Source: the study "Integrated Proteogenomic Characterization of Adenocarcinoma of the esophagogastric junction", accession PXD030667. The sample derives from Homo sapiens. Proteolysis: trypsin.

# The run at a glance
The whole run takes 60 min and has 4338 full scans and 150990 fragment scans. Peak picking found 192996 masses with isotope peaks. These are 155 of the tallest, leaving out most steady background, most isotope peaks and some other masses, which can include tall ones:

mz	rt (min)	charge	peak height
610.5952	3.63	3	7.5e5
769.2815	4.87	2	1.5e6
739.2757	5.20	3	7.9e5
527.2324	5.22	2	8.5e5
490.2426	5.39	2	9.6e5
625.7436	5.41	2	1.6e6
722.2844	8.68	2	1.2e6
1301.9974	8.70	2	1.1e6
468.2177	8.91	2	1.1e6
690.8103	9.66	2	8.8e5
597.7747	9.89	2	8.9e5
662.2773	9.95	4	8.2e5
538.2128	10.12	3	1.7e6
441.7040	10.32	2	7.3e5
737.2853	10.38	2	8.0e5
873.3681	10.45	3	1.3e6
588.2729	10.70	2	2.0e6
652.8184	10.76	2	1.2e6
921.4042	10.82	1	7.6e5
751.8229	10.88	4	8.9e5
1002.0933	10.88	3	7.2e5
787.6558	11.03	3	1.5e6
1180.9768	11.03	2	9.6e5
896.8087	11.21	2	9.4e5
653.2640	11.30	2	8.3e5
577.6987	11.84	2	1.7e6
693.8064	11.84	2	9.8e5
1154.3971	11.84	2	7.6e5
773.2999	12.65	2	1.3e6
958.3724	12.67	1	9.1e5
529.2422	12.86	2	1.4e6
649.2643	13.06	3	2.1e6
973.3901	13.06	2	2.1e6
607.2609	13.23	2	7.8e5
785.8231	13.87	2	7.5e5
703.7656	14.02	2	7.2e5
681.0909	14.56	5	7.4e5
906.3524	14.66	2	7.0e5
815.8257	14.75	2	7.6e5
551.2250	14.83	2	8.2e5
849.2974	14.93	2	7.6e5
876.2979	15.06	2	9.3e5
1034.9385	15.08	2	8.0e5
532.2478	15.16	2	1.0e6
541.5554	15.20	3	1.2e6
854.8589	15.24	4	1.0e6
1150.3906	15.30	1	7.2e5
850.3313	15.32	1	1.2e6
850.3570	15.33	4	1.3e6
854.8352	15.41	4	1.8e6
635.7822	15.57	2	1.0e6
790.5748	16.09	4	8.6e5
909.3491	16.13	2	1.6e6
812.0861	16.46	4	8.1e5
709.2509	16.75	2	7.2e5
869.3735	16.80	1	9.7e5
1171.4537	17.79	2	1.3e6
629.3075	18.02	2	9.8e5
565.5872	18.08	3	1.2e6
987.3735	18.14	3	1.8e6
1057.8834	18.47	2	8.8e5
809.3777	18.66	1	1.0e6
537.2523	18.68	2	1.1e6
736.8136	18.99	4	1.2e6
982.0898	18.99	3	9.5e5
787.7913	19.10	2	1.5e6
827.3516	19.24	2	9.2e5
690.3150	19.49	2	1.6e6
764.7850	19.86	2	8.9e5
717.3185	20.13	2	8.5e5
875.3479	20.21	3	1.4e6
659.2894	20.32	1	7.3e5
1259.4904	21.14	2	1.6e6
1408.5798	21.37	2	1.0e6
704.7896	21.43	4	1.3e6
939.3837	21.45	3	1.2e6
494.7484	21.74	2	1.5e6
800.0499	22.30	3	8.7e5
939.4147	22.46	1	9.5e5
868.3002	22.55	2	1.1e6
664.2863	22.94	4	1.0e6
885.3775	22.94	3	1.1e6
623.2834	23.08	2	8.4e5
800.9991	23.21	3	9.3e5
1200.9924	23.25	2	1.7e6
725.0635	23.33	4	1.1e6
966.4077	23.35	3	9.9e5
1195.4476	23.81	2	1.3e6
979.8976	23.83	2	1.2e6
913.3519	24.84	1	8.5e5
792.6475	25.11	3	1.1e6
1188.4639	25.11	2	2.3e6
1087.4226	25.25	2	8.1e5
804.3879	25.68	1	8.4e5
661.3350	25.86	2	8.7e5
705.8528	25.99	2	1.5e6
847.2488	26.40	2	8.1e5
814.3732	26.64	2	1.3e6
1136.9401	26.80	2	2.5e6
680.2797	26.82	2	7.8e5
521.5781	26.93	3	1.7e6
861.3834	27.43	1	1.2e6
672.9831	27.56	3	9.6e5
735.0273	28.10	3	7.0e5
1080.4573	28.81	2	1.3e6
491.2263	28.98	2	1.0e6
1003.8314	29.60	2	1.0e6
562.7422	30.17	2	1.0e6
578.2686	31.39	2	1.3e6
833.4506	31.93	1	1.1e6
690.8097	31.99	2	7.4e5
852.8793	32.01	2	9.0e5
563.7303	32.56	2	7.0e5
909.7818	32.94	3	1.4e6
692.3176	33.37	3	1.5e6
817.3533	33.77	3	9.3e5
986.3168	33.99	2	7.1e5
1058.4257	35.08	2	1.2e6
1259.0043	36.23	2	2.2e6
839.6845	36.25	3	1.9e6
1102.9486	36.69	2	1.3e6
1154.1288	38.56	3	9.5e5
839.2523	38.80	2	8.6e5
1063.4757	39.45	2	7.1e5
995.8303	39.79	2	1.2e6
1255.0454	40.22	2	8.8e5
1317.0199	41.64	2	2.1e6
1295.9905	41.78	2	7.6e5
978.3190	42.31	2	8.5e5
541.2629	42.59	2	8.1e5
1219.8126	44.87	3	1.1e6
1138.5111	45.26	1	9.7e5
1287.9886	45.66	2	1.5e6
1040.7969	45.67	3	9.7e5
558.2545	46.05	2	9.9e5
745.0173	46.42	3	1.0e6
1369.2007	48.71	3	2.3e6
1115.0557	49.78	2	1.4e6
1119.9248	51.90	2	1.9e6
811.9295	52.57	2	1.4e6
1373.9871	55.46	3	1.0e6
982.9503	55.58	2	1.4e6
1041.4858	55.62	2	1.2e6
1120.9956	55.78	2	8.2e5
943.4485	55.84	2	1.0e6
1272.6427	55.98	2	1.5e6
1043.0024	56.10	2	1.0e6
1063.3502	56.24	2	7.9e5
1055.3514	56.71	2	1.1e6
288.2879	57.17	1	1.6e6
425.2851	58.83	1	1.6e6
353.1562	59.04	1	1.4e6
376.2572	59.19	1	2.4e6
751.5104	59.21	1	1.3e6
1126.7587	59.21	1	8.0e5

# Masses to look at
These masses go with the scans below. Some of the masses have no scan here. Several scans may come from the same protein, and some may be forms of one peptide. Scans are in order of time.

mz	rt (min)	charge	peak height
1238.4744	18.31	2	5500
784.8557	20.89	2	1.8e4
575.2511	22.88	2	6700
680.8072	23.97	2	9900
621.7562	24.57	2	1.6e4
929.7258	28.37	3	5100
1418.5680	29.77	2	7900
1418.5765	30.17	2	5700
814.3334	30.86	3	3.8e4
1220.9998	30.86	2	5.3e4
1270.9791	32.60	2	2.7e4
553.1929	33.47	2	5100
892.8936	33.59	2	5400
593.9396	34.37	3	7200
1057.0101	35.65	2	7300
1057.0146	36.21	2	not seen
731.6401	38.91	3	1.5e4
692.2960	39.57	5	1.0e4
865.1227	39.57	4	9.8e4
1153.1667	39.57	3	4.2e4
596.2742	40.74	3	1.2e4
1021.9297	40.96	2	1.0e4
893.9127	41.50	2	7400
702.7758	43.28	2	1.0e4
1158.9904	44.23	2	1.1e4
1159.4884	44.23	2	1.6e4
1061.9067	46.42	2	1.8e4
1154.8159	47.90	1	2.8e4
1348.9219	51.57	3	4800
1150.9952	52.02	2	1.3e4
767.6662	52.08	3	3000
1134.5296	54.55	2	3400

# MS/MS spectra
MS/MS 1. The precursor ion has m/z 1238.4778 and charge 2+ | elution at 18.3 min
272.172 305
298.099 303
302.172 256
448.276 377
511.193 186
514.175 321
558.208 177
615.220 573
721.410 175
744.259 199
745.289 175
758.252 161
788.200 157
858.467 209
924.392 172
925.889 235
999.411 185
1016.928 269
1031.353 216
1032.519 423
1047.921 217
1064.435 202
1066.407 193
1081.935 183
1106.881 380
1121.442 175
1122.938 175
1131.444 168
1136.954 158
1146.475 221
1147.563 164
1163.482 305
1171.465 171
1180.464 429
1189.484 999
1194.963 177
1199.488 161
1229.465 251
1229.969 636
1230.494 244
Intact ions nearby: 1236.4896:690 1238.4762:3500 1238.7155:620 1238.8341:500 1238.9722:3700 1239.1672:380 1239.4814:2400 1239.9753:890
Interpreted peaks: internal VTT (302.172); y_4 (448.276); b_5-H3PO4 (514.175); b_6-H3PO4 (615.220); y_7 (721.410); b_7-H3PO4 (744.259); y_8 (858.467); y_17-NH3^2+ (924.392); y_19-H2O^2+ (1016.928); y_10 (1032.519); y_20-NH3^2+ (1081.935); b_20-H2O^2+ (1106.881); y_21-NH3^2+ (1146.475); y_11 (1147.563); prec-H3PO4^2+ (1189.484); prec-H2O^2+ (1229.465); prec-NH3^2+ (1229.969)
Possible peptides:
#1 S[Phospho]EEGETEEDDQDSSHSSVTTVK [about even]
#2 SEEGET[Phospho]EEDDQDSSHSSVTTVK [less likely]
The peaks do not settle the modification site.

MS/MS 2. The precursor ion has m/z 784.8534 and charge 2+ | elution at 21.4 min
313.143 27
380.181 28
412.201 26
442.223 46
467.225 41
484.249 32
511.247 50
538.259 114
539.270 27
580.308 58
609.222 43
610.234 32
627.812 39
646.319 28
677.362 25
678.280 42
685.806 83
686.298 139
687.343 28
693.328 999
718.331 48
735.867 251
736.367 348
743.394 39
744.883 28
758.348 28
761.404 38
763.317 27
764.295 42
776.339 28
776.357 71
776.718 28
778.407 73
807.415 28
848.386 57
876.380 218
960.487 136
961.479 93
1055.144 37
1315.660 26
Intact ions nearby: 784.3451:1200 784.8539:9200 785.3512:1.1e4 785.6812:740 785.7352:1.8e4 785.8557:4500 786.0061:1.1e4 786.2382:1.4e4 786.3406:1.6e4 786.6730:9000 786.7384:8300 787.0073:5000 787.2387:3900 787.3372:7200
Interpreted peaks: y_4 (412.201); b_4 (442.223); internal PPSAN (467.225); b_5-H3PO4 (511.247); internal PPSANA (538.259); b_5 (609.222); y_13^2+ (685.806); y_7 (693.328); prec-H3PO4^2+ (735.867); prec-H3PO4^2+ 13C (736.367); prec-NH3^2+ (776.339); b_8-H3PO4 (778.407); a_8 (848.386); b_8 (876.380); y_10 (960.487); b_14-H3PO4 (1315.660)
Possible peptides:
#1 TPKDS[Phospho]PGIPPSANAH [almost certain]

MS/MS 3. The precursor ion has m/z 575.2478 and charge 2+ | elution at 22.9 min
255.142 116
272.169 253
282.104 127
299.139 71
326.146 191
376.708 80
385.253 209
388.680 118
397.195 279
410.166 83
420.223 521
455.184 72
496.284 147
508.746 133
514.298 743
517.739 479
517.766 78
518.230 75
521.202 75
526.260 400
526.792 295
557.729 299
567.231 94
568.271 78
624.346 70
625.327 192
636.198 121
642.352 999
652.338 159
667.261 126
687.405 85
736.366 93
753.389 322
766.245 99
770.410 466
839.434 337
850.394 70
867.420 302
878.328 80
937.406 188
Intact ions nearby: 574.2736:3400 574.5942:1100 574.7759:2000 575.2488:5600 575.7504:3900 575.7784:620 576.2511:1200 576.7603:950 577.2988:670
Interpreted peaks: y_2-NH3 (255.142); y_2 (272.169); b_3-H3PO4 (282.104); y_3 (385.253); b_4-H3PO4 (410.166); y_7-H3PO4^2+ (420.223); y_4-H2O (496.284); y_4 (514.298); prec-H3PO4^2+ (526.260); y_5-H2O (624.346); y_5-NH3 (625.327); b_5 (636.198); y_5 (642.352); b_6-H3PO4 (667.261); y_6-NH3 (753.389); y_6 (770.410); y_7-H3PO4 (839.434); b_7 (878.328); y_7 (937.406)
Possible peptides:
#1 DPS[Phospho]QQELPR [almost certain]

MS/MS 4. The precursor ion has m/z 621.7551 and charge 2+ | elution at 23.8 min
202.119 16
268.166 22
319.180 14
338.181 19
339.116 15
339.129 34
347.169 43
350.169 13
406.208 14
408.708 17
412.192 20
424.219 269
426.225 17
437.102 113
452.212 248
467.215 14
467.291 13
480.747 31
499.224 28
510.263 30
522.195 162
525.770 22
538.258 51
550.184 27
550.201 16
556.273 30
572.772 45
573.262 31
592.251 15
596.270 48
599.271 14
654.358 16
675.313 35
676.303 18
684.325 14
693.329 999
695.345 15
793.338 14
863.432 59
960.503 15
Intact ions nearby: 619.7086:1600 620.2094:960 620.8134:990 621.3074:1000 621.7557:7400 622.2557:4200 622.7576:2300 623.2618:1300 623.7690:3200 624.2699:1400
Relative to scan 2, the neutral mass is about 326.20 Da lighter. The peaks in common include that scan's y_4, y_7 and y_10. Moved by the same mass: that scan's b_8 to 550.184 (b_5 here).
Interpreted peaks: internal PGI (268.166); b_4-H3PO4 (339.129); y_7^2+ (347.169); y_4 (412.192); b_4 (437.102); b_5-H3PO4 (452.212); y_10^2+ (480.747); y_5 (499.224); a_5 (522.195); internal PPSANA (538.258); b_5 (550.184); prec-H3PO4^2+ (572.772); y_6 (596.270); y_7-H2O (675.313); y_7-NH3 (676.303); y_7 (693.329); y_9 (863.432); y_10 (960.503)
Possible peptides:
#1 DS[Phospho]PGIPPSANAH [almost certain]

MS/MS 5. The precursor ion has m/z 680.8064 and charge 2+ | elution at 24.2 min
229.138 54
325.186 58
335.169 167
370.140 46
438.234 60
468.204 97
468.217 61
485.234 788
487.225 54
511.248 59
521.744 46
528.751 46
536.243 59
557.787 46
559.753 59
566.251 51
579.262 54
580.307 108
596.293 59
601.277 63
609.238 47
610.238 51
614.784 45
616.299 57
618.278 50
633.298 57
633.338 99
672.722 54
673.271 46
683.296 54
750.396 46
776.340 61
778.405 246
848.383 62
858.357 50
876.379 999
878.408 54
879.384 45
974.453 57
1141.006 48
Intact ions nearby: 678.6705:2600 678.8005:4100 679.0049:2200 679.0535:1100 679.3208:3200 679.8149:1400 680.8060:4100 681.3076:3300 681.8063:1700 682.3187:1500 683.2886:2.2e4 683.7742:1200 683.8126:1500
Interpreted peaks: b_9-H3PO4^2+ (438.234); y_5-NH3 (468.204); y_5 (485.234); b_9^2+ (487.225); b_5-H3PO4 (511.248); b_11^2+ (579.262); y_6-H2O (580.307); b_5 (609.238); b_12^2+ (614.784); b_8-H3PO4 (778.405); b_8 (876.379)
Possible peptides:
#1 TPKDS[Phospho]PGIPPSAN [about even]
#2 T[Phospho]PKDSPGIPPSAN [less likely]
The peaks do not settle the modification site.

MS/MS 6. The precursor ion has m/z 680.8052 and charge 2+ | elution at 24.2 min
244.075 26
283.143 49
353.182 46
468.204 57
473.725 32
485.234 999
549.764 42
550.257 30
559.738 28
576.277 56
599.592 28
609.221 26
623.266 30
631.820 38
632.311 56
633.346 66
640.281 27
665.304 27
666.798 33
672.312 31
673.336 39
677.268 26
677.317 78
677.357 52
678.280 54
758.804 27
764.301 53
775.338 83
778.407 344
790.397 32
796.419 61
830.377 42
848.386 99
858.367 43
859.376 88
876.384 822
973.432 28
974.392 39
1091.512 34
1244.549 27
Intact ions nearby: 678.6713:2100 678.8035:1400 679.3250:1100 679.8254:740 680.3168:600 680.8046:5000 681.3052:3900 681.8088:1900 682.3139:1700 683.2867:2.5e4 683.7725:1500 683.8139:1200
Relative to scan 2, this peptide measures about 208.10 Da lighter. The peaks in common include that scan's b_5 and b_8. Shifted by that mass: that scan's y_7 to 485.234 (y_5 here).
Interpreted peaks: internal PPSA (353.182); y_5-NH3 (468.204); y_5 (485.234); b_5 (609.221); prec-H3PO4^2+ (631.820); b_8-H3PO4 (778.407); a_8 (848.386); b_8-H2O (858.367); b_8-NH3 (859.376); b_8 (876.384); b_9 (973.432)
Possible peptides:
#1 TPKDS[Phospho]PGIPPSAN [about even]
#2 T[Phospho]PKDSPGIPPSAN [less likely]
The peaks do not settle the modification site.

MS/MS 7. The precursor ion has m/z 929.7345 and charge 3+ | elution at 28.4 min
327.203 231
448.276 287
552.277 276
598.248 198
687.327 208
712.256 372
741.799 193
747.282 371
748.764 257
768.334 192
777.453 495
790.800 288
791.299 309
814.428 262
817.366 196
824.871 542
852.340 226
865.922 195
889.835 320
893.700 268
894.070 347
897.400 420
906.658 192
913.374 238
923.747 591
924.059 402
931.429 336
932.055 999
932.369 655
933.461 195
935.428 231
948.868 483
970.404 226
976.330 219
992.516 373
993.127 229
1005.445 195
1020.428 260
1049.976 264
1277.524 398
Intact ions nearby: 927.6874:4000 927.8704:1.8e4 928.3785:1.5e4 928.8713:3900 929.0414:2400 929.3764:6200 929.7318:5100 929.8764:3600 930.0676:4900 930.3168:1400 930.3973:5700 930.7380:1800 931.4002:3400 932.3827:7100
Interpreted peaks: y_4 (448.276); y_10-NH3^2+ (552.277); b_11-H3PO4^2+ (598.248); b_14-H3PO4^2+ (741.799); b_13^2+ (747.282); b_14^2+ (790.800); b_14^2+ 13C (791.299); b_16-NH3^2+ (889.835); prec-H2O^3+ (923.747); prec-NH3^3+ (924.059); b_17^2+ (948.868); y_9 (992.516); b_23^2+ (1277.524)
Possible peptides:
#1 GLRDSHS[Phospho]SEEDEASSQTDLSQTISK [less likely]
#2 GLRDSHSS[Phospho]EEDEASSQTDLSQTISK [less likely]
#3 GLRDS[Phospho]HSSEEDEASSQTDLSQTISK [less likely]
The peaks do not settle the modification site.

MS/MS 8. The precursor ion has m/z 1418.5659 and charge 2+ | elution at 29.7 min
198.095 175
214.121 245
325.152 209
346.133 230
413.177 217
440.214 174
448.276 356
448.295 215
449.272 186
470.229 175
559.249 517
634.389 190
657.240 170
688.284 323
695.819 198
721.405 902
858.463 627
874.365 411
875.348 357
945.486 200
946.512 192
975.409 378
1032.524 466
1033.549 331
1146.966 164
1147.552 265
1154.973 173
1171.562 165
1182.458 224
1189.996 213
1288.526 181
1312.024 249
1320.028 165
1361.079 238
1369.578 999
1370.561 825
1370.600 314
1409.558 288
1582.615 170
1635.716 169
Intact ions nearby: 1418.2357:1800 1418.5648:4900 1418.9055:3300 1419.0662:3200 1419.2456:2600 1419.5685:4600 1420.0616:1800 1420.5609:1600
Interpreted peaks: b_2 (214.121); y_4 (448.276); b_5-H3PO4 (559.249); y_6 (634.389); b_5 (657.240); b_6-H3PO4 (688.284); y_13^2+ (695.819); y_7 (721.405); y_8 (858.463); b_8-H3PO4 (874.365); y_9 (945.486); b_9-H3PO4 (975.409); y_10 (1032.524); y_11 (1147.552); y_21^2+ (1154.973); y_23^2+ (1312.024); y_24-H3PO4^2+ (1320.028); prec-H3PO4^2+ (1369.578); prec-H2O^2+ (1409.558)
Possible peptides:
#1 VNFS[Phospho]EEGETEEDDQDSSHSSVTTVK [highly likely]
#2 VNFSEEGET[Phospho]EEDDQDSSHSSVTTVK [less likely]
The peaks do not settle the modification site.

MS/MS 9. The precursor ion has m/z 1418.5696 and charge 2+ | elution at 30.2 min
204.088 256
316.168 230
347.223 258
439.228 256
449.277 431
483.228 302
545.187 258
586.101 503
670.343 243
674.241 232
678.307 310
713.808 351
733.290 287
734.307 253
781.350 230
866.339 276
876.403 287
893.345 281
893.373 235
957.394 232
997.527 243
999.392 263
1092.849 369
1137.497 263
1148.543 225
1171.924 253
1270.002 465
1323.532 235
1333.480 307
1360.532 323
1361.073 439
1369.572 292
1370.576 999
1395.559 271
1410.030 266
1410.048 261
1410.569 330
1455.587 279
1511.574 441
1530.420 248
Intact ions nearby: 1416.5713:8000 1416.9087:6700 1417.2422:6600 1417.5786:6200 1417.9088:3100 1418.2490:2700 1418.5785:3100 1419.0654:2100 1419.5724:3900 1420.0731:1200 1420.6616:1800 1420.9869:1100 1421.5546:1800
Interpreted peaks: y_3 (347.223); y_12^2+ (678.307); y_24-NH3^2+ (1360.532); prec-H3PO4^2+ (1369.572); prec-NH3^2+ (1410.048)
Possible peptides:
#1 VNFSEEGETEEDDQDSSHSS[Phospho]VTTVK [less likely]
#2 VNFSEEGETEEDDQDSSHS[Phospho]SVTTVK [less likely]
#3 VNFSEEGETEEDDQDSSHSSVT[Phospho]TVK [less likely]
#4 VNFSEEGETEEDDQDSS[Phospho]HSSVTTVK [less likely]
The peaks do not settle the modification site.

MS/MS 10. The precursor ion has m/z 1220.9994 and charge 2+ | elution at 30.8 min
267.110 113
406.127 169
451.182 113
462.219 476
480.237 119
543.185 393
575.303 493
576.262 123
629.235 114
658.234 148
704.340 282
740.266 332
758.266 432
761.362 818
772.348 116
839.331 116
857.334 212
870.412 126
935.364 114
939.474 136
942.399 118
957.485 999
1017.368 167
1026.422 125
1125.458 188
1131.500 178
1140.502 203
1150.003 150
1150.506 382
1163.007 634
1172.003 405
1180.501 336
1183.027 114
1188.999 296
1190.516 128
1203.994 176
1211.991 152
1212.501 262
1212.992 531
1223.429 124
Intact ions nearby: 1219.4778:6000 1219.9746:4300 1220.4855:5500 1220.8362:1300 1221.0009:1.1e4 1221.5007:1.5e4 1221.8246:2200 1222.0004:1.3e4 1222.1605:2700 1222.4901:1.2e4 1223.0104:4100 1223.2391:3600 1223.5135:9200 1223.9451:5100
Interpreted peaks: internal EH (267.110); b_3 (406.127); y_4 (462.219); b_4 (543.185); y_5 (575.303); y_6 (704.340); b_6-H2O (740.266); b_6 (758.266); y_7 (761.362); b_7-H2O (839.331); b_7 (857.334); y_9-H2O (939.474); y_9 (957.485); b_8 (1017.368); prec-H3PO4^2+ (1172.003); prec-CH4SO^2+ (1188.999); prec-H2O^2+ (1211.991); prec-NH3^2+ (1212.501)
Possible peptides:
#1 EM[Oxidation]EHNTVC[Carbamidomethyl]AAGTS[Phospho]PVGEIGEEK [more likely than not]
#2 EM[Oxidation]EHNTVC[Carbamidomethyl]AAGT[Phospho]SPVGEIGEEK [less likely]
The peaks do not settle the modification site.

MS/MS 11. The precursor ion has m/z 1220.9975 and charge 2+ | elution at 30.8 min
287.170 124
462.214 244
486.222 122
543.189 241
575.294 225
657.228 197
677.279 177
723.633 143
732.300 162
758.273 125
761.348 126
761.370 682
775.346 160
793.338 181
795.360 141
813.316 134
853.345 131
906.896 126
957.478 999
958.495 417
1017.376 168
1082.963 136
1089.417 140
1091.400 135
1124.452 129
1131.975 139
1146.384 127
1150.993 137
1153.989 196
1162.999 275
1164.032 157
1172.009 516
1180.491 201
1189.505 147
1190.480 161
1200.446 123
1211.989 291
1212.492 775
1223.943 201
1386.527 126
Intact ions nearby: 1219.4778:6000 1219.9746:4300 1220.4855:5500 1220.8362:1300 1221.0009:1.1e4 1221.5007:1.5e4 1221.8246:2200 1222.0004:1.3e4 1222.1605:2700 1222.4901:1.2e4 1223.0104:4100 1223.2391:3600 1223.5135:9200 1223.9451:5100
Interpreted peaks: y_4 (462.214); b_4 (543.189); y_5 (575.294); b_5 (657.228); b_6 (758.273); y_7 (761.370); y_9 (957.478); b_8 (1017.376); y_20^2+ (1082.963); prec-H3PO4^2+ (1172.009); prec-H2O^2+ (1211.989); prec-NH3^2+ (1212.492); b_13-H3PO4 (1386.527)
Possible peptides:
#1 EM[Oxidation]EHNTVC[Carbamidomethyl]AAGTS[Phospho]PVGEIGEEK [highly likely]
#2 EM[Oxidation]EHNTVC[Carbamidomethyl]AAGT[Phospho]SPVGEIGEEK [less likely]
The peaks do not settle the modification site.

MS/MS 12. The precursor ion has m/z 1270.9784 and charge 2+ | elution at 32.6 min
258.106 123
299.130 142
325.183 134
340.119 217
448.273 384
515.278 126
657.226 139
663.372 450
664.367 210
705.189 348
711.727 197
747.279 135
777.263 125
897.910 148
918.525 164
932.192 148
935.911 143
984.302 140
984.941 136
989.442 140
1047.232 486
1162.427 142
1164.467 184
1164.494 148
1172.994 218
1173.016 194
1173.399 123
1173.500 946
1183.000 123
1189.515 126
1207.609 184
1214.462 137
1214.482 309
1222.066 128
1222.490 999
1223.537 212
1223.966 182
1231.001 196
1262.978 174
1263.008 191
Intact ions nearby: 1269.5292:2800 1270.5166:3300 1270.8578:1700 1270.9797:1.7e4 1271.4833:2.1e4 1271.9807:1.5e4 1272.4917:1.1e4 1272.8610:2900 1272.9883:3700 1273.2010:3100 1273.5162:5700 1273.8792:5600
Interpreted peaks: b_3 (340.119); y_4 (448.273); y_6 (663.372); b_6-H3PO4 (705.189); b_7 (932.192); b_8 (1047.232); y_21-H3PO4^2+ (1164.467); y_11 (1207.609)
Possible peptides:
#1 DSHS[Phospho]S[Phospho]EEDEASSQTDLSQTISK [more likely than not]
#2 DS[Phospho]HS[Phospho]SEEDEASSQTDLSQTISK [less likely]
#3 DS[Phospho]HSS[Phospho]EEDEASSQTDLSQTISK [less likely]
The peaks do not settle the modification site.

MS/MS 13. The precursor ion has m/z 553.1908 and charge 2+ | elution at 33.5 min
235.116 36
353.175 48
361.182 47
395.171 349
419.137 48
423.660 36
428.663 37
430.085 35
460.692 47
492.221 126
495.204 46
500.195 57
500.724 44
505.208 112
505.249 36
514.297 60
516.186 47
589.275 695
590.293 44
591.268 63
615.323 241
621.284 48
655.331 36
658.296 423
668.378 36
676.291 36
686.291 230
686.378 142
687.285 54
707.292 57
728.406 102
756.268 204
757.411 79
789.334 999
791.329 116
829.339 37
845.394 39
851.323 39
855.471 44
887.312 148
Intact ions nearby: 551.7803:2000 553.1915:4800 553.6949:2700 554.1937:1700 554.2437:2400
Interpreted peaks: y_3 (361.182); y_7-H3PO4^2+ (395.171); b_4-H3PO4 (419.137); internal MMS[Phospho] (430.085); y_8-H3PO4^2+ (460.692); y_4 (492.221); y_5 (589.275); y_6-H3PO4 (658.296); y_6 (756.268); y_7-H3PO4 (789.334); y_7 (887.312)
Possible peptides:
#1 SMMS[Phospho]PMADR [almost certain]

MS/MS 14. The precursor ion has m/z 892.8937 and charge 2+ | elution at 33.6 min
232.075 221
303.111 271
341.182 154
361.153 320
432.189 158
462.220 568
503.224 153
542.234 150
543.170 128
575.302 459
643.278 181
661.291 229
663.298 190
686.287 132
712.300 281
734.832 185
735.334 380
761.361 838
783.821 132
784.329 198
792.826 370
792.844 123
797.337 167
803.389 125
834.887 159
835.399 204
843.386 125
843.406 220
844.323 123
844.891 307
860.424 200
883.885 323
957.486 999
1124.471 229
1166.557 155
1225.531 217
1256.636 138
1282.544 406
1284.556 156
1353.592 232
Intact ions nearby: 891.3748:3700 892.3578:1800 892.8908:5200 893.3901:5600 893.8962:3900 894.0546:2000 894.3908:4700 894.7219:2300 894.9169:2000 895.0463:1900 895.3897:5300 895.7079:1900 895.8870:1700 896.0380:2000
Relative to scan 11, this peptide measures about 656.21 Da lighter. Recurring here: scan 11's y_4, y_5, y_7 and y_9.
Interpreted peaks: internal C[Carbamidomethyl]A (232.075); internal C[Carbamidomethyl]AA (303.111); b_3 (361.153); b_4 (432.189); y_4 (462.220); b_5 (503.224); b_6-H2O (542.234); y_5 (575.302); b_7-H2O (643.278); b_7 (661.291); y_7 (761.361); y_15-H2O^2+ (783.821); y_15-NH3^2+ (784.329); y_15^2+ (792.826); y_8-NH3 (843.406); y_8 (860.424); prec-H2O^2+ (883.885); y_9 (957.486); y_10 (1124.471); y_11 (1225.531); y_12 (1282.544); y_13 (1353.592)
Possible peptides:
#1 TVC[Carbamidomethyl]AAGTS[Phospho]PVGEIGEEK [almost certain]

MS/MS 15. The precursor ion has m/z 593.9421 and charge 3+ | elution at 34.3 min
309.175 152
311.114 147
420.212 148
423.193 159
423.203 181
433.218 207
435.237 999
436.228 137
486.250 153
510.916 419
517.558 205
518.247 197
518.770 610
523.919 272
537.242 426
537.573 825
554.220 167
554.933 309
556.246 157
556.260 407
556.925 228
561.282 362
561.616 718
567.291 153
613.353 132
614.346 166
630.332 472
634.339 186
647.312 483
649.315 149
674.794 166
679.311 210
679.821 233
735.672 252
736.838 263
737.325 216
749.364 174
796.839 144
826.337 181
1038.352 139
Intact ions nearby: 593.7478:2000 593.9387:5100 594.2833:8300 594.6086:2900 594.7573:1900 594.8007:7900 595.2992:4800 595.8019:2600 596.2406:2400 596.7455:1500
Interpreted peaks: b_7^2+ (420.212); b_4 (423.203); y_3 (435.237); y_12^3+ (537.242); y_12^3+ 13C (537.573); prec-H3PO4^3+ (561.282); prec-H3PO4^3+ 13C (561.616); y_10-H3PO4^2+ (630.332); y_5 (647.312); y_10^2+ (679.311); y_11^2+ (736.838); y_12-NH3^2+ (796.839)
Possible peptides:
#1 LGHDPYRLT[Phospho]PDPYR [highly likely]

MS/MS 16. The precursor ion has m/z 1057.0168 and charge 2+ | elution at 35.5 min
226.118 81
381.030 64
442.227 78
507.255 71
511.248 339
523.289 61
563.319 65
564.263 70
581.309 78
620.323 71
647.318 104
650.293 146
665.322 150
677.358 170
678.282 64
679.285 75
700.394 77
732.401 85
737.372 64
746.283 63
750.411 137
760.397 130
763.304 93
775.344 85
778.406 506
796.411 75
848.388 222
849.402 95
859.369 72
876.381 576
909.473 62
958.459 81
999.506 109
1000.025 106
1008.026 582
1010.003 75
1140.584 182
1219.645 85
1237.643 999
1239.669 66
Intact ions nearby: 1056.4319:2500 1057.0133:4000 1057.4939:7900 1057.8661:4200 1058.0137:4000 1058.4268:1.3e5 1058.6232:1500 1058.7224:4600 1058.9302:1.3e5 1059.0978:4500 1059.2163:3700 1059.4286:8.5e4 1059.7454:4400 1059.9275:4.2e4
Against scan 2, the neutral mass is about 544.33 Da heavier. The peaks in common include that scan's b_4 and b_8. Shifted by that mass: that scan's y_7 to 1237.643 (y_11 here).
Interpreted peaks: b_4 (442.227); b_5-H3PO4 (511.248); y_4 (563.319); b_7-H3PO4 (665.322); y_5 (700.394); b_7-NH3 (746.283); b_7 (763.304); b_8-H3PO4 (778.406); a_8 (848.388); b_8-NH3 (859.369); b_8 (876.381); prec-H3PO4^2+ (1008.026); y_10 (1140.584); y_11-H2O (1219.645); y_11 (1237.643)
Possible peptides:
#1 TPKDS[Phospho]PGIPPSANAHQLFR [more likely than not]
#2 T[Phospho]PKDSPGIPPSANAHQLFR [less likely]
The peaks do not settle the modification site.

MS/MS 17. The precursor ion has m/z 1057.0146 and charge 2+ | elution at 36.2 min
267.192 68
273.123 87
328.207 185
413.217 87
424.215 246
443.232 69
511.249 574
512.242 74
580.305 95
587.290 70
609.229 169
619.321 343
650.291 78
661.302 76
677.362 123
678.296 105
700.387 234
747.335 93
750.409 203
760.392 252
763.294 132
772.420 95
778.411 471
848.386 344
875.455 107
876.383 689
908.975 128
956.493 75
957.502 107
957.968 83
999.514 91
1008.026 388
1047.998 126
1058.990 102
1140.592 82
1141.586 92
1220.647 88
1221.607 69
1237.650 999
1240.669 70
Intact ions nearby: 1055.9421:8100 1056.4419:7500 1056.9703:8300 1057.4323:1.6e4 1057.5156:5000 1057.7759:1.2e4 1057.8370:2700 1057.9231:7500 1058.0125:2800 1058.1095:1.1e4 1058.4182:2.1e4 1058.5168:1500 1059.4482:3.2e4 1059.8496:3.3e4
Against scan 2, the neutral mass is about 544.32 Da heavier. Shared peaks include scan 2's b_5 and b_8. Moved by the same mass, divided by the ion's charge: that scan's y_7 to 1237.650 (y_11 here), y_13^2+ to 957.968 (y_17^2+ here).
Interpreted peaks: b_4-H2O (424.215); b_5-H3PO4 (511.249); b_5 (609.229); y_11^2+ (619.321); y_5 (700.387); b_7 (763.294); b_8-H3PO4 (778.411); a_8 (848.386); b_9-H3PO4 (875.455); b_8 (876.383); y_17-H3PO4^2+ (908.975); y_8 (956.493); y_18-H3PO4^2+ (957.502); y_17^2+ (957.968); prec-H3PO4^2+ (1008.026); prec-H2O^2+ (1047.998); y_10 (1140.592); y_10 13C (1141.586); y_11 (1237.650)
Possible peptides:
#1 TPKDS[Phospho]PGIPPSANAHQLFR [highly likely]

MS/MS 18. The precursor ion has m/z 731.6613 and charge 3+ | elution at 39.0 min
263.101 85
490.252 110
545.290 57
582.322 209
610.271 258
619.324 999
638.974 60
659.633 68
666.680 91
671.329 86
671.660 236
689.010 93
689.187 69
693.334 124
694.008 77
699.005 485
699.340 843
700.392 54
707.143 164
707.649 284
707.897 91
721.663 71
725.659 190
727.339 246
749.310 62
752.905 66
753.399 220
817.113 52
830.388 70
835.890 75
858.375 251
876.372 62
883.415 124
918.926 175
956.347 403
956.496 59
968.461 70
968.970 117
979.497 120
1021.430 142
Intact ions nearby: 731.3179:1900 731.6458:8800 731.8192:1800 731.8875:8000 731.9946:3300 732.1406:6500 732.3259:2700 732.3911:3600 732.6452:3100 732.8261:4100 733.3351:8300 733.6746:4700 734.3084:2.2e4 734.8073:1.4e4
Compared with scan 17, the neutral mass is about 79.95 Da heavier. The peaks in common include scan 17's y_5, y_8 and y_11^2+. Moved by the same mass: scan 17's b_5 to 689.187, b_8 to 956.347.
Interpreted peaks: y_11^2+ (619.324); y_17^3+ (638.974); y_18^3+ (671.329); b_5 (689.187); prec-H3PO4^3+ (699.005); prec-H3PO4^3+ 13C (699.340); y_5 (700.392); prec-H2O^3+ (725.659); y_14^2+ (752.905); b_8-H3PO4 (858.375); b_8 (956.347); y_8 (956.496)
Possible peptides:
#1 T[Phospho]PKDS[Phospho]PGIPPSANAHQLFR [about even]

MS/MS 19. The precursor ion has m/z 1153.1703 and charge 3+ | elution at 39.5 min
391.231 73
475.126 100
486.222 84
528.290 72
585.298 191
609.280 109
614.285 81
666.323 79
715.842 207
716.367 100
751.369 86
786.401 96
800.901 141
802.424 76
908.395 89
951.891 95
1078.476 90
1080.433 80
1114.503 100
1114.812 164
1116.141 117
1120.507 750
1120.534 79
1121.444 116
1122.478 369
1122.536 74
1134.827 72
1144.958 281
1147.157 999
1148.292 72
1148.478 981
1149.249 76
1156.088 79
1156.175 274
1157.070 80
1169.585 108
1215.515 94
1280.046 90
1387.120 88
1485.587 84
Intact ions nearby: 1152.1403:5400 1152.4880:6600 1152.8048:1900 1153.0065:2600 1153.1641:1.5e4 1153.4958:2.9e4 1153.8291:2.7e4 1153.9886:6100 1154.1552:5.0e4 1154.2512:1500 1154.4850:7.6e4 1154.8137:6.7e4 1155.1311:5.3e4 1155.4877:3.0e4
Interpreted peaks: y_3 (391.231); b_4 (475.126); y_4 (528.290); y_9^2+ (585.298); b_13-H3PO4^2+ (715.842); b_18^2+ (1080.433); prec-H3PO4^3+ (1120.507); b_19^2+ (1144.958); prec-H2O^3+ (1147.157); y_9 (1169.585); y_19^2+ (1215.515)
Possible peptides:
#1 EDDDVIVNKPHVS[Phospho]DEEEEEPPFYHHPFK [highly likely]

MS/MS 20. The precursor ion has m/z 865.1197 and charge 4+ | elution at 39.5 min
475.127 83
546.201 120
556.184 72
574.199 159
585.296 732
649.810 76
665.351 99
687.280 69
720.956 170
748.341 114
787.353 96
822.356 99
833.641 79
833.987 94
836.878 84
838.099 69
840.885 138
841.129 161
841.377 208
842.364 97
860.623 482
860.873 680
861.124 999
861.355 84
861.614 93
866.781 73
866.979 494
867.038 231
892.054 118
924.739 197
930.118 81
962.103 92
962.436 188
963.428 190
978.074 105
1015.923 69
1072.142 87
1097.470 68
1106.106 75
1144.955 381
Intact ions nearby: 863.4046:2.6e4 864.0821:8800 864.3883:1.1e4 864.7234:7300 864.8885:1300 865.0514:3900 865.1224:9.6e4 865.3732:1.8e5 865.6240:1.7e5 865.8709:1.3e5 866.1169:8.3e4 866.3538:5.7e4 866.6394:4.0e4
Same neutral mass as scan 19, in a different charge state and at about the same time. Shared peaks include scan 19's b_4, b_19^2+ and y_9^2+.
Interpreted peaks: b_4 (475.127); a_5 (546.201); b_5-H2O (556.184); b_5 (574.199); y_9^2+ (585.296); y_10^2+ (649.810); y_5 (665.351); b_6 (687.280); b_14^2+ (822.356); prec-H2O^4+ (860.623); prec-NH3^4+ (860.873); prec-NH3^4+ 13C (861.124); y_23^3+ (962.103); y_23^3+ 13C (962.436); b_17^2+ (1015.923); b_19^2+ (1144.955)
Possible peptides:
#1 EDDDVIVNKPHVS[Phospho]DEEEEEPPFYHHPFK [highly likely]

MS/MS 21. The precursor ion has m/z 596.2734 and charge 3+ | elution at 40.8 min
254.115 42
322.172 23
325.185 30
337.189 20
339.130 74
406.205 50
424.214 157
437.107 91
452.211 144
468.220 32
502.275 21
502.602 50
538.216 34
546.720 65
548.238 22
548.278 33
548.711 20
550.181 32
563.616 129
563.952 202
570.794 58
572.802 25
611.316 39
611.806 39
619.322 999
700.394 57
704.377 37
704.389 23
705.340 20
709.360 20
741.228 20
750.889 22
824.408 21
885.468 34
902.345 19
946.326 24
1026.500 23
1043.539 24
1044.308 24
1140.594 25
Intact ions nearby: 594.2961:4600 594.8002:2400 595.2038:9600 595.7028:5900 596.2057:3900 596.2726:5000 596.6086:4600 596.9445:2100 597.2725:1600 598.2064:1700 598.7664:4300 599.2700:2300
Relative to scan 17, the neutral mass is about 326.22 Da lighter. Recurring here: that scan's y_5, y_10 and y_11^2+.
Interpreted peaks: b_4-H3PO4 (339.130); b_4 (437.107); b_5-H3PO4 (452.211); y_14^3+ (502.275); b_5 (550.181); prec-H3PO4^3+ (563.616); prec-H3PO4^3+ 13C (563.952); y_10^2+ (570.794); y_11^2+ (619.322); y_5 (700.394); y_13^2+ (704.377); y_7 (885.468); y_9-NH3 (1026.500); y_9 (1043.539); y_10 (1140.594)
Possible peptides:
#1 DS[Phospho]PGIPPSANAHQLFR [highly likely]

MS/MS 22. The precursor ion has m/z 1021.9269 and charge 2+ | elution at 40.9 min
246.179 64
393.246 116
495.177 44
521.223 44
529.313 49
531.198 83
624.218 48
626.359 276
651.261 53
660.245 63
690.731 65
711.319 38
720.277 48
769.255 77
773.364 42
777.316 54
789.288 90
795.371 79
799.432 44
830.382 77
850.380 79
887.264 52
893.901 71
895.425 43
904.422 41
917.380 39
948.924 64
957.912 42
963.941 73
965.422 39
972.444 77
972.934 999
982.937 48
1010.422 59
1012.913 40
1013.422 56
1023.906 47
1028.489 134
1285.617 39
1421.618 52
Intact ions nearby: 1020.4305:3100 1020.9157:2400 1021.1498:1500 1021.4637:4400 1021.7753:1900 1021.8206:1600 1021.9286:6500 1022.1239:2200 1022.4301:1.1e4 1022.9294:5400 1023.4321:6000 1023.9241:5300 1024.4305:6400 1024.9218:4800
Interpreted peaks: y_2 (246.179); y_3 (393.246); internal DYEI (521.223); b_6-H3PO4 (531.198); b_7-H3PO4 (660.245); b_13-H3PO4^2+ (720.277); b_13^2+ (769.255); b_8-H3PO4 (789.288); b_8 (887.264); y_15-H3PO4^2+ (893.901); b_9-H3PO4 (917.380); prec-H3PO4^2+ (972.934); prec-H2O^2+ (1012.913); prec-H2O^2+ 13C (1013.422); y_8 (1028.489); y_10 (1285.617)
Possible peptides:
#1 ASESSS[Phospho]EEKDDYEIFVK [about even]
#2 ASES[Phospho]SSEEKDDYEIFVK [less likely]
#3 ASESS[Phospho]SEEKDDYEIFVK [less likely]
The peaks do not settle the modification site.

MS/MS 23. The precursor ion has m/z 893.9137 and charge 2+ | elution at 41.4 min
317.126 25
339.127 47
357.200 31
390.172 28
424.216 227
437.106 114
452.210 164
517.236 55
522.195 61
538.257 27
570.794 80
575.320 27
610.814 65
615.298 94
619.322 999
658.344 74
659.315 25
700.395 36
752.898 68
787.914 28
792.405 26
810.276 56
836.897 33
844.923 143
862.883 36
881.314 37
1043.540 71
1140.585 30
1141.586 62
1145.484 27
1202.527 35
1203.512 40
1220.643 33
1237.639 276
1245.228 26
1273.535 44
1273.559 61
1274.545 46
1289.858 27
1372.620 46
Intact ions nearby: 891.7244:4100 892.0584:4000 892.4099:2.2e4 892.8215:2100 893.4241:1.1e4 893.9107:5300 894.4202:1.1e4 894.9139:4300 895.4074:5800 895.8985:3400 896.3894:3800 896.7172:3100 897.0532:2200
The same neutral mass as scan 21, in a different charge state. Shared peaks include that scan's b_4, y_5, y_9, y_10, y_10^2+ and y_11^2+.
Interpreted peaks: b_4-H3PO4 (339.127); b_4 (437.106); b_5-H3PO4 (452.210); internal PPSANA (538.257); y_10^2+ (570.794); y_11-NH3^2+ (610.814); y_11^2+ (619.322); y_5 (700.395); y_14^2+ (752.898); prec-H3PO4^2+ (844.923); y_9 (1043.540); y_10 (1140.585); y_11 (1237.639)
Possible peptides:
#1 DS[Phospho]PGIPPSANAHQLFR [highly likely]

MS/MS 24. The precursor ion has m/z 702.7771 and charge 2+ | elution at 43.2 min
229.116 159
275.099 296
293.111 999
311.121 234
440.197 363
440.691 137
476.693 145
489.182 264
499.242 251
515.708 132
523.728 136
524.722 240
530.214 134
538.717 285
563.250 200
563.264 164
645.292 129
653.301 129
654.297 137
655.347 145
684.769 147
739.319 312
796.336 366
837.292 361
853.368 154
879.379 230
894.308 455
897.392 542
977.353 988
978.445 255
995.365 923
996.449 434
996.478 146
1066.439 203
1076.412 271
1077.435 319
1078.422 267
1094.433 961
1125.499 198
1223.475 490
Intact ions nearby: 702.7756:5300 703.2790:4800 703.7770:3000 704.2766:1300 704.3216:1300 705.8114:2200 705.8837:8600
Interpreted peaks: internal VE (229.116); y_2-H2O (293.111); y_2 (311.121); b_8-H2O^2+ (489.182); b_9-H2O^2+ (538.717); b_10-H3PO4^2+ (563.250); b_6-H3PO4 (739.319); b_7-H3PO4 (796.336); b_6 (837.292); b_7 (894.308); b_8-H3PO4 (897.392); b_8-H2O (977.353); b_8 (995.365); b_9-H3PO4 (996.449); a_9 (1066.439); b_9-H2O (1076.412); b_9 (1094.433); b_10-H3PO4 (1125.499); b_10 (1223.475)
Possible peptides:
#1 KAYS[Phospho]FC[Carbamidomethyl]GTVEY [almost certain]

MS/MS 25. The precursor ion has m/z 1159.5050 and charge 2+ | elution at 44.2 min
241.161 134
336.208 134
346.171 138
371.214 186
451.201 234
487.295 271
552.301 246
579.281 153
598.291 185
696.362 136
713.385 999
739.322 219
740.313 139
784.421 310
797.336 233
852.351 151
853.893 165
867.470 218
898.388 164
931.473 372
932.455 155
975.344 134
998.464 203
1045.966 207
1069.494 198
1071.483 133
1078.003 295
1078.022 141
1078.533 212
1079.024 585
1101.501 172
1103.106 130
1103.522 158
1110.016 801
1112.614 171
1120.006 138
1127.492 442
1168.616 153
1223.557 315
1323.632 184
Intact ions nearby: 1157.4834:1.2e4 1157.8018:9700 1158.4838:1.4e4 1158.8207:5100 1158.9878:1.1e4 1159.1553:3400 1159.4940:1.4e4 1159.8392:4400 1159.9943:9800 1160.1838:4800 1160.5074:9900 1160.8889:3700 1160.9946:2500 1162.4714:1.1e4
Interpreted peaks: b_3-NH3 (346.171); y_4 (487.295); b_5-H3PO4 (579.281); y_6-NH3 (696.362); y_6 (713.385); y_7 (784.421); y_18-H3PO4^2+ (1045.966); y_10 (1223.557)
Possible peptides:
#1 KAYS[Phospho]FC[Carbamidomethyl]GTVEYM[Oxidation]APEVVNR at M+1 [more likely than not]
#2 KAYSFC[Carbamidomethyl]GT[Phospho]VEYM[Oxidation]APEVVNR at M+1 [less likely]
The peaks do not settle the modification site.

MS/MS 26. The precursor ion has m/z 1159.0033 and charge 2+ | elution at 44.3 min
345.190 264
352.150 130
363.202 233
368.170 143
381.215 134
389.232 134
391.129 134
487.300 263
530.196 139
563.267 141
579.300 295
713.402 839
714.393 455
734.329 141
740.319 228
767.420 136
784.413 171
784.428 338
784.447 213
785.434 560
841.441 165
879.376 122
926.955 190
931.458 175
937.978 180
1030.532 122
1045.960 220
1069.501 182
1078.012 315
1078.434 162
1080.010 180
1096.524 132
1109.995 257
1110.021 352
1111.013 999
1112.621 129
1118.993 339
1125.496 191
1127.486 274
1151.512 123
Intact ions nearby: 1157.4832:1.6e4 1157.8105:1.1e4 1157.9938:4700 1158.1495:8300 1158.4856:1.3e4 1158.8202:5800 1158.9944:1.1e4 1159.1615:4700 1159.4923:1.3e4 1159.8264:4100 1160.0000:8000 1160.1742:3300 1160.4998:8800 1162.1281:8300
Interpreted peaks: b_3-H2O (345.190); b_3 (363.202); y_4 (487.300); b_5-H2O (579.300); y_6 (713.402); b_6-NH3 (740.319); y_7-NH3 (767.420); y_7 (784.428); y_8 (931.458); y_9-CH4SO (1030.532); y_18-H3PO4^2+ (1045.960); prec-H3PO4^2+ (1110.021); b_10-H3PO4 (1125.496)
Possible peptides:
#1 KAYSFC[Carbamidomethyl]GT[Phospho]VEYM[Oxidation]APEVVNR [about even]
#2 KAYS[Phospho]FC[Carbamidomethyl]GTVEYM[Oxidation]APEVVNR [less likely]
The peaks do not settle the modification site.

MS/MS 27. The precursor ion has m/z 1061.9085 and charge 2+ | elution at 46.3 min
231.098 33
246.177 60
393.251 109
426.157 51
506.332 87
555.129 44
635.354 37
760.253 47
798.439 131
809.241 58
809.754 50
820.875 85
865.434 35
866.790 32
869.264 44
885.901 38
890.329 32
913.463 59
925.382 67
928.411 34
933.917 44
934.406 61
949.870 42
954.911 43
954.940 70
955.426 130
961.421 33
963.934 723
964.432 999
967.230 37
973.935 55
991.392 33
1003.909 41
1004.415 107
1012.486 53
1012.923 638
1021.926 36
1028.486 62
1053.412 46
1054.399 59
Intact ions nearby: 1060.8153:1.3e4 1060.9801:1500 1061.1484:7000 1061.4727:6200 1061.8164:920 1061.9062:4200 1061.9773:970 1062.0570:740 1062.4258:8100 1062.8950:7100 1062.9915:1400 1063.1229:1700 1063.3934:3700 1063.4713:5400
Interpreted peaks: y_2 (246.177); y_3 (393.251); y_4 (506.332); b_13-H3PO4^2+ (760.253); y_6 (798.439); b_13^2+ (809.241); b_8-H3PO4 (869.264); b_15-H3PO4^2+ (890.329); y_7 (913.463); b_8 (967.230); prec-H3PO4^2+ (1012.923); y_8 (1028.486); prec-NH3^2+ (1053.412)
Possible peptides:
#1 AS[Phospho]ESSS[Phospho]EEKDDYEIFVK [less likely]
#2 AS[Phospho]ESS[Phospho]SEEKDDYEIFVK [less likely]
#3 ASES[Phospho]S[Phospho]SEEKDDYEIFVK [less likely]
#4 AS[Phospho]ES[Phospho]SSEEKDDYEIFVK [less likely]
The peaks do not settle the modification site.

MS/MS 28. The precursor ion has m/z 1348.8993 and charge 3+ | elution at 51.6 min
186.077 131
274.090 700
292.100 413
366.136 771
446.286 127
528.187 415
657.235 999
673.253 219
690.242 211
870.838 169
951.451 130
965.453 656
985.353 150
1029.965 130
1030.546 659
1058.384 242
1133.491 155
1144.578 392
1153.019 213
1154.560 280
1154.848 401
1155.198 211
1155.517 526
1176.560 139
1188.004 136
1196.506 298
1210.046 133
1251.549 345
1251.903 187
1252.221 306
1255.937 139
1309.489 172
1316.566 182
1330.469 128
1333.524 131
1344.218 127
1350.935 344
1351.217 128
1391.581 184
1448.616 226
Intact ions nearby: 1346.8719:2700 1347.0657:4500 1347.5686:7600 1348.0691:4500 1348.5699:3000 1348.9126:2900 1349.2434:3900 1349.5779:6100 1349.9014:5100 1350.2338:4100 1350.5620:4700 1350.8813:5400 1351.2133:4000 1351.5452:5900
Interpreted peaks: y_4 (446.286); y_17^2+ (965.453); y_18^2+ (1029.965); y_9 (1030.546); y_10 (1144.578); y_20^2+ (1153.019)
Possible peptides:
#1 M[Oxidation]AVES[Phospho]PSDSAENGQQIMDEPMGEEEINPQTEEVSIK [less likely]
#2 MAVES[Phospho]PSDSAENGQQIM[Oxidation]DEPMGEEEINPQTEEVSIK [less likely]
#3 M[Oxidation]AVESPS[Phospho]DSAENGQQIMDEPMGEEEINPQTEEVSIK [less likely]
The peaks do not settle the modification site.

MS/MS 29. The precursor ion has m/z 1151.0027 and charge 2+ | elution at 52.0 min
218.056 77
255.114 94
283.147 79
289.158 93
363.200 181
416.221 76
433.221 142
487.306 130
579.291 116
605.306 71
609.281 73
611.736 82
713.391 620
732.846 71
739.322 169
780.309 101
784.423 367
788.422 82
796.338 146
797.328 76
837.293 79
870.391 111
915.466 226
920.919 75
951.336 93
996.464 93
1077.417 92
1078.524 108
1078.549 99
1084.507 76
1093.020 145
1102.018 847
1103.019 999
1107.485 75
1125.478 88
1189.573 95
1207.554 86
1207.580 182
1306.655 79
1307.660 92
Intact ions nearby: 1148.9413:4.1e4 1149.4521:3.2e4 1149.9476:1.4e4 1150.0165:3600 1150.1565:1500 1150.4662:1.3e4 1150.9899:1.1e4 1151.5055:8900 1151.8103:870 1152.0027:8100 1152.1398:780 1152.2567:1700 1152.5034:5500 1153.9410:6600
Interpreted peaks: internal C[Carbamidomethyl]G (218.056); y_2 (289.158); b_3 (363.200); y_4 (487.306); b_5-H3PO4 (579.291); y_6 (713.391); y_13^2+ (732.846); b_6-H3PO4 (739.322); y_7 (784.423); b_7-H3PO4 (796.338); b_6 (837.293); y_8 (915.466); y_16-H3PO4^2+ (920.919); b_9-H3PO4 (996.464); b_9-NH3 (1077.417); y_9 (1078.524); prec-H3PO4^2+ (1102.018); b_10-H3PO4 (1125.478); y_10-H2O (1189.573); y_10 (1207.580); y_11 (1306.655); y_11 13C (1307.660)
Possible peptides:
#1 KAYS[Phospho]FC[Carbamidomethyl]GTVEYMAPEVVNR [almost certain]

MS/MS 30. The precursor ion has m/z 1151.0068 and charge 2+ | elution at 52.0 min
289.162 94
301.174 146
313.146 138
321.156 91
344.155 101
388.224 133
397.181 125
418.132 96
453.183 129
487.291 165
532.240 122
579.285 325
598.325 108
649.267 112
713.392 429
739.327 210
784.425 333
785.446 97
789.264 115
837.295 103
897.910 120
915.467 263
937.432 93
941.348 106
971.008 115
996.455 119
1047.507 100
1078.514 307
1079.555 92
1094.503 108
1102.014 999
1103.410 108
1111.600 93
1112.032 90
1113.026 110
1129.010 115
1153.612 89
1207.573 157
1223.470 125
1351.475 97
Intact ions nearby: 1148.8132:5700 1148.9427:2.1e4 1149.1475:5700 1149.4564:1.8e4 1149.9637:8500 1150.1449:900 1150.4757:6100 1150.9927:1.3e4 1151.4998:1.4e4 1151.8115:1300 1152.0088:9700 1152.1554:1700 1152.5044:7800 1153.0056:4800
The same precursor as scan 29 and at about the same time. Recurring here: scan 29's b_6, y_2, y_6, y_7, y_8, y_9 and y_10.
Interpreted peaks: y_2 (289.162); y_3 (388.224); y_4 (487.291); b_5-H3PO4 (579.285); y_5-H2O (598.325); y_6 (713.392); b_6-H3PO4 (739.327); y_7 (784.425); b_6 (837.295); y_8 (915.467); b_9-H3PO4 (996.455); y_9 (1078.514); prec-H3PO4^2+ (1102.014); y_10 (1207.573); b_10 (1223.470)
Possible peptides:
#1 KAYS[Phospho]FC[Carbamidomethyl]GTVEYMAPEVVNR [highly likely]

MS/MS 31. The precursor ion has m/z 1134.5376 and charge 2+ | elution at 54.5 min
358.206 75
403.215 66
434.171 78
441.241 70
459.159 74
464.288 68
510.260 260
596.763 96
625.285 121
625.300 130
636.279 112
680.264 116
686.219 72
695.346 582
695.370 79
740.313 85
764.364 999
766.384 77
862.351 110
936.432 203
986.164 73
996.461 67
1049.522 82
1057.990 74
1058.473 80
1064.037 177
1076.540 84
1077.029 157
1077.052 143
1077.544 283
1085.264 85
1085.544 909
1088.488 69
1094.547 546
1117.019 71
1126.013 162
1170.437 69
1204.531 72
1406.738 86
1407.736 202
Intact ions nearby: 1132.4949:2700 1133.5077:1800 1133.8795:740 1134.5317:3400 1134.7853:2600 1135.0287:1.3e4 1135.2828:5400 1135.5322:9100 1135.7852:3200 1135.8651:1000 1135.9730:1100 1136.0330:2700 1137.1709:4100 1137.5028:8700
Interpreted peaks: y_4 (510.260); y_5 (625.300); b_6 (695.346); y_6 (740.313); b_7-H3PO4 (764.364); b_7 (862.351); y_8 (936.432); y_9 (1049.522); prec-H3PO4^2+ (1085.544); prec-NH3^2+ (1126.013); y_12 (1406.738)
Possible peptides:
#1 RPTPQDS[Phospho]PIFLPVDDTSFR [highly likely]

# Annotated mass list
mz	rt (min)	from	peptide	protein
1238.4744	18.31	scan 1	S[Phospho]EEGETEEDDQDSSHSSVTTVK (site uncertain)	TOR1AIP1
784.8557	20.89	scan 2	TPKDS[Phospho]PGIPPSANAH	RPS6KA3
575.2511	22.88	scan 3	DPS[Phospho]QQELPR	FASN
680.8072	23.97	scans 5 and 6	TPKDS[Phospho]PGIPPSAN (site uncertain)	RPS6KA3
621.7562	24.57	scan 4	DS[Phospho]PGIPPSANAH	RPS6KA3
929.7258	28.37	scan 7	GLRDSHS[Phospho]SEEDEASSQTDLSQTISK (site uncertain)	TOR1AIP1
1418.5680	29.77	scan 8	VNFS[Phospho]EEGETEEDDQDSSHSSVTTVK (site uncertain)	TOR1AIP1
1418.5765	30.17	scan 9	VNFSEEGETEEDDQDSSHSS[Phospho]VTTVK (only a guess)	TOR1AIP1, if the peptide is right
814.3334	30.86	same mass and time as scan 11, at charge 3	EM[Oxidation]EHNTVC[Carbamidomethyl]AAGTS[Phospho]PVGEIGEEK (site uncertain)	SON
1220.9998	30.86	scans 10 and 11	EM[Oxidation]EHNTVC[Carbamidomethyl]AAGTS[Phospho]PVGEIGEEK (site uncertain)	SON
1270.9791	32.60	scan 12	DSHS[Phospho]S[Phospho]EEDEASSQTDLSQTISK (site uncertain)	TOR1AIP1
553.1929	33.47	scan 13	SMMS[Phospho]PMADR	SON
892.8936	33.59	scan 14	TVC[Carbamidomethyl]AAGTS[Phospho]PVGEIGEEK	SON
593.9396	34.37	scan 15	LGHDPYRLT[Phospho]PDPYR	SON
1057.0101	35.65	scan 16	TPKDS[Phospho]PGIPPSANAHQLFR (site uncertain)	RPS6KA3
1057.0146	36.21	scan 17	TPKDS[Phospho]PGIPPSANAHQLFR	RPS6KA3
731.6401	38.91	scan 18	T[Phospho]PKDS[Phospho]PGIPPSANAHQLFR (uncertain)	RPS6KA3, if the peptide is right
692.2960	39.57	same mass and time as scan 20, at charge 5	EDDDVIVNKPHVS[Phospho]DEEEEEPPFYHHPFK	SON
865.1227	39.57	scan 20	EDDDVIVNKPHVS[Phospho]DEEEEEPPFYHHPFK	SON
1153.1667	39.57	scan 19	EDDDVIVNKPHVS[Phospho]DEEEEEPPFYHHPFK	SON
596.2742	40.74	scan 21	DS[Phospho]PGIPPSANAHQLFR	RPS6KA3
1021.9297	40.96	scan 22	ASESSS[Phospho]EEKDDYEIFVK (site uncertain)	SON
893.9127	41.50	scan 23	DS[Phospho]PGIPPSANAHQLFR	RPS6KA3
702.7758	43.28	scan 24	KAYS[Phospho]FC[Carbamidomethyl]GTVEY	RPS6KA3 (or a close relative)
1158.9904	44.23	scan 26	KAYSFC[Carbamidomethyl]GT[Phospho]VEYM[Oxidation]APEVVNR (site uncertain)	RPS6KA3 (or a close relative)
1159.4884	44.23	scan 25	KAYS[Phospho]FC[Carbamidomethyl]GTVEYM[Oxidation]APEVVNR at M+1 (site uncertain)	RPS6KA3 (or a close relative)
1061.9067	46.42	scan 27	AS[Phospho]ESSS[Phospho]EEKDDYEIFVK (only a guess)	SON, if the peptide is right
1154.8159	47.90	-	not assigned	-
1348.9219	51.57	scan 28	M[Oxidation]AVES[Phospho]PSDSAENGQQIMDEPMGEEEINPQTEEVSIK (only a guess)	RPS6KA3, if the peptide is right
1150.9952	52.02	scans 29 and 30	KAYS[Phospho]FC[Carbamidomethyl]GTVEYMAPEVVNR	RPS6KA3 (or a close relative)
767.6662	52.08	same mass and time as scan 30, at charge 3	KAYS[Phospho]FC[Carbamidomethyl]GTVEYMAPEVVNR	RPS6KA3 (or a close relative)
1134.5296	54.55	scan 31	RPTPQDS[Phospho]PIFLPVDDTSFR	FASN

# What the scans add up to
- Scans 1, 7, 8 and 12: 4 peptides of Torsin-1A-interacting protein 1 (TOR1AIP1, Q5JTV8). These scans cover residues 150-174 and 212-236 of its 583 residues. Scan 9 may belong here too.
- Scans 2, 4, 5, 16, 17, 21, 23, 24, 25, 26, 29 and 30: 7 peptides of Ribosomal protein S6 kinase alpha-3 (RPS6KA3, P51812). These scans cover residues 224-242 and 365-383 of its 740 residues. 2 of the peptides could also come from a close relative. Scans 6, 18 and 28 may belong here too.
- Scans 3 and 31: 2 peptides of Fatty acid synthase (FASN, P49327). These scans cover residues 1172-1180 and 1405-1423 of its 2511 residues.
- Scans 10, 11, 13, 14, 15, 19, 20 and 22: 6 peptides of Protein SON (SON, P18583). These scans cover residues 951-964, 1073-1081, 1544-1565, 1779-1795 and 2117-2144 of its 2426 residues. Scan 27 may belong here too.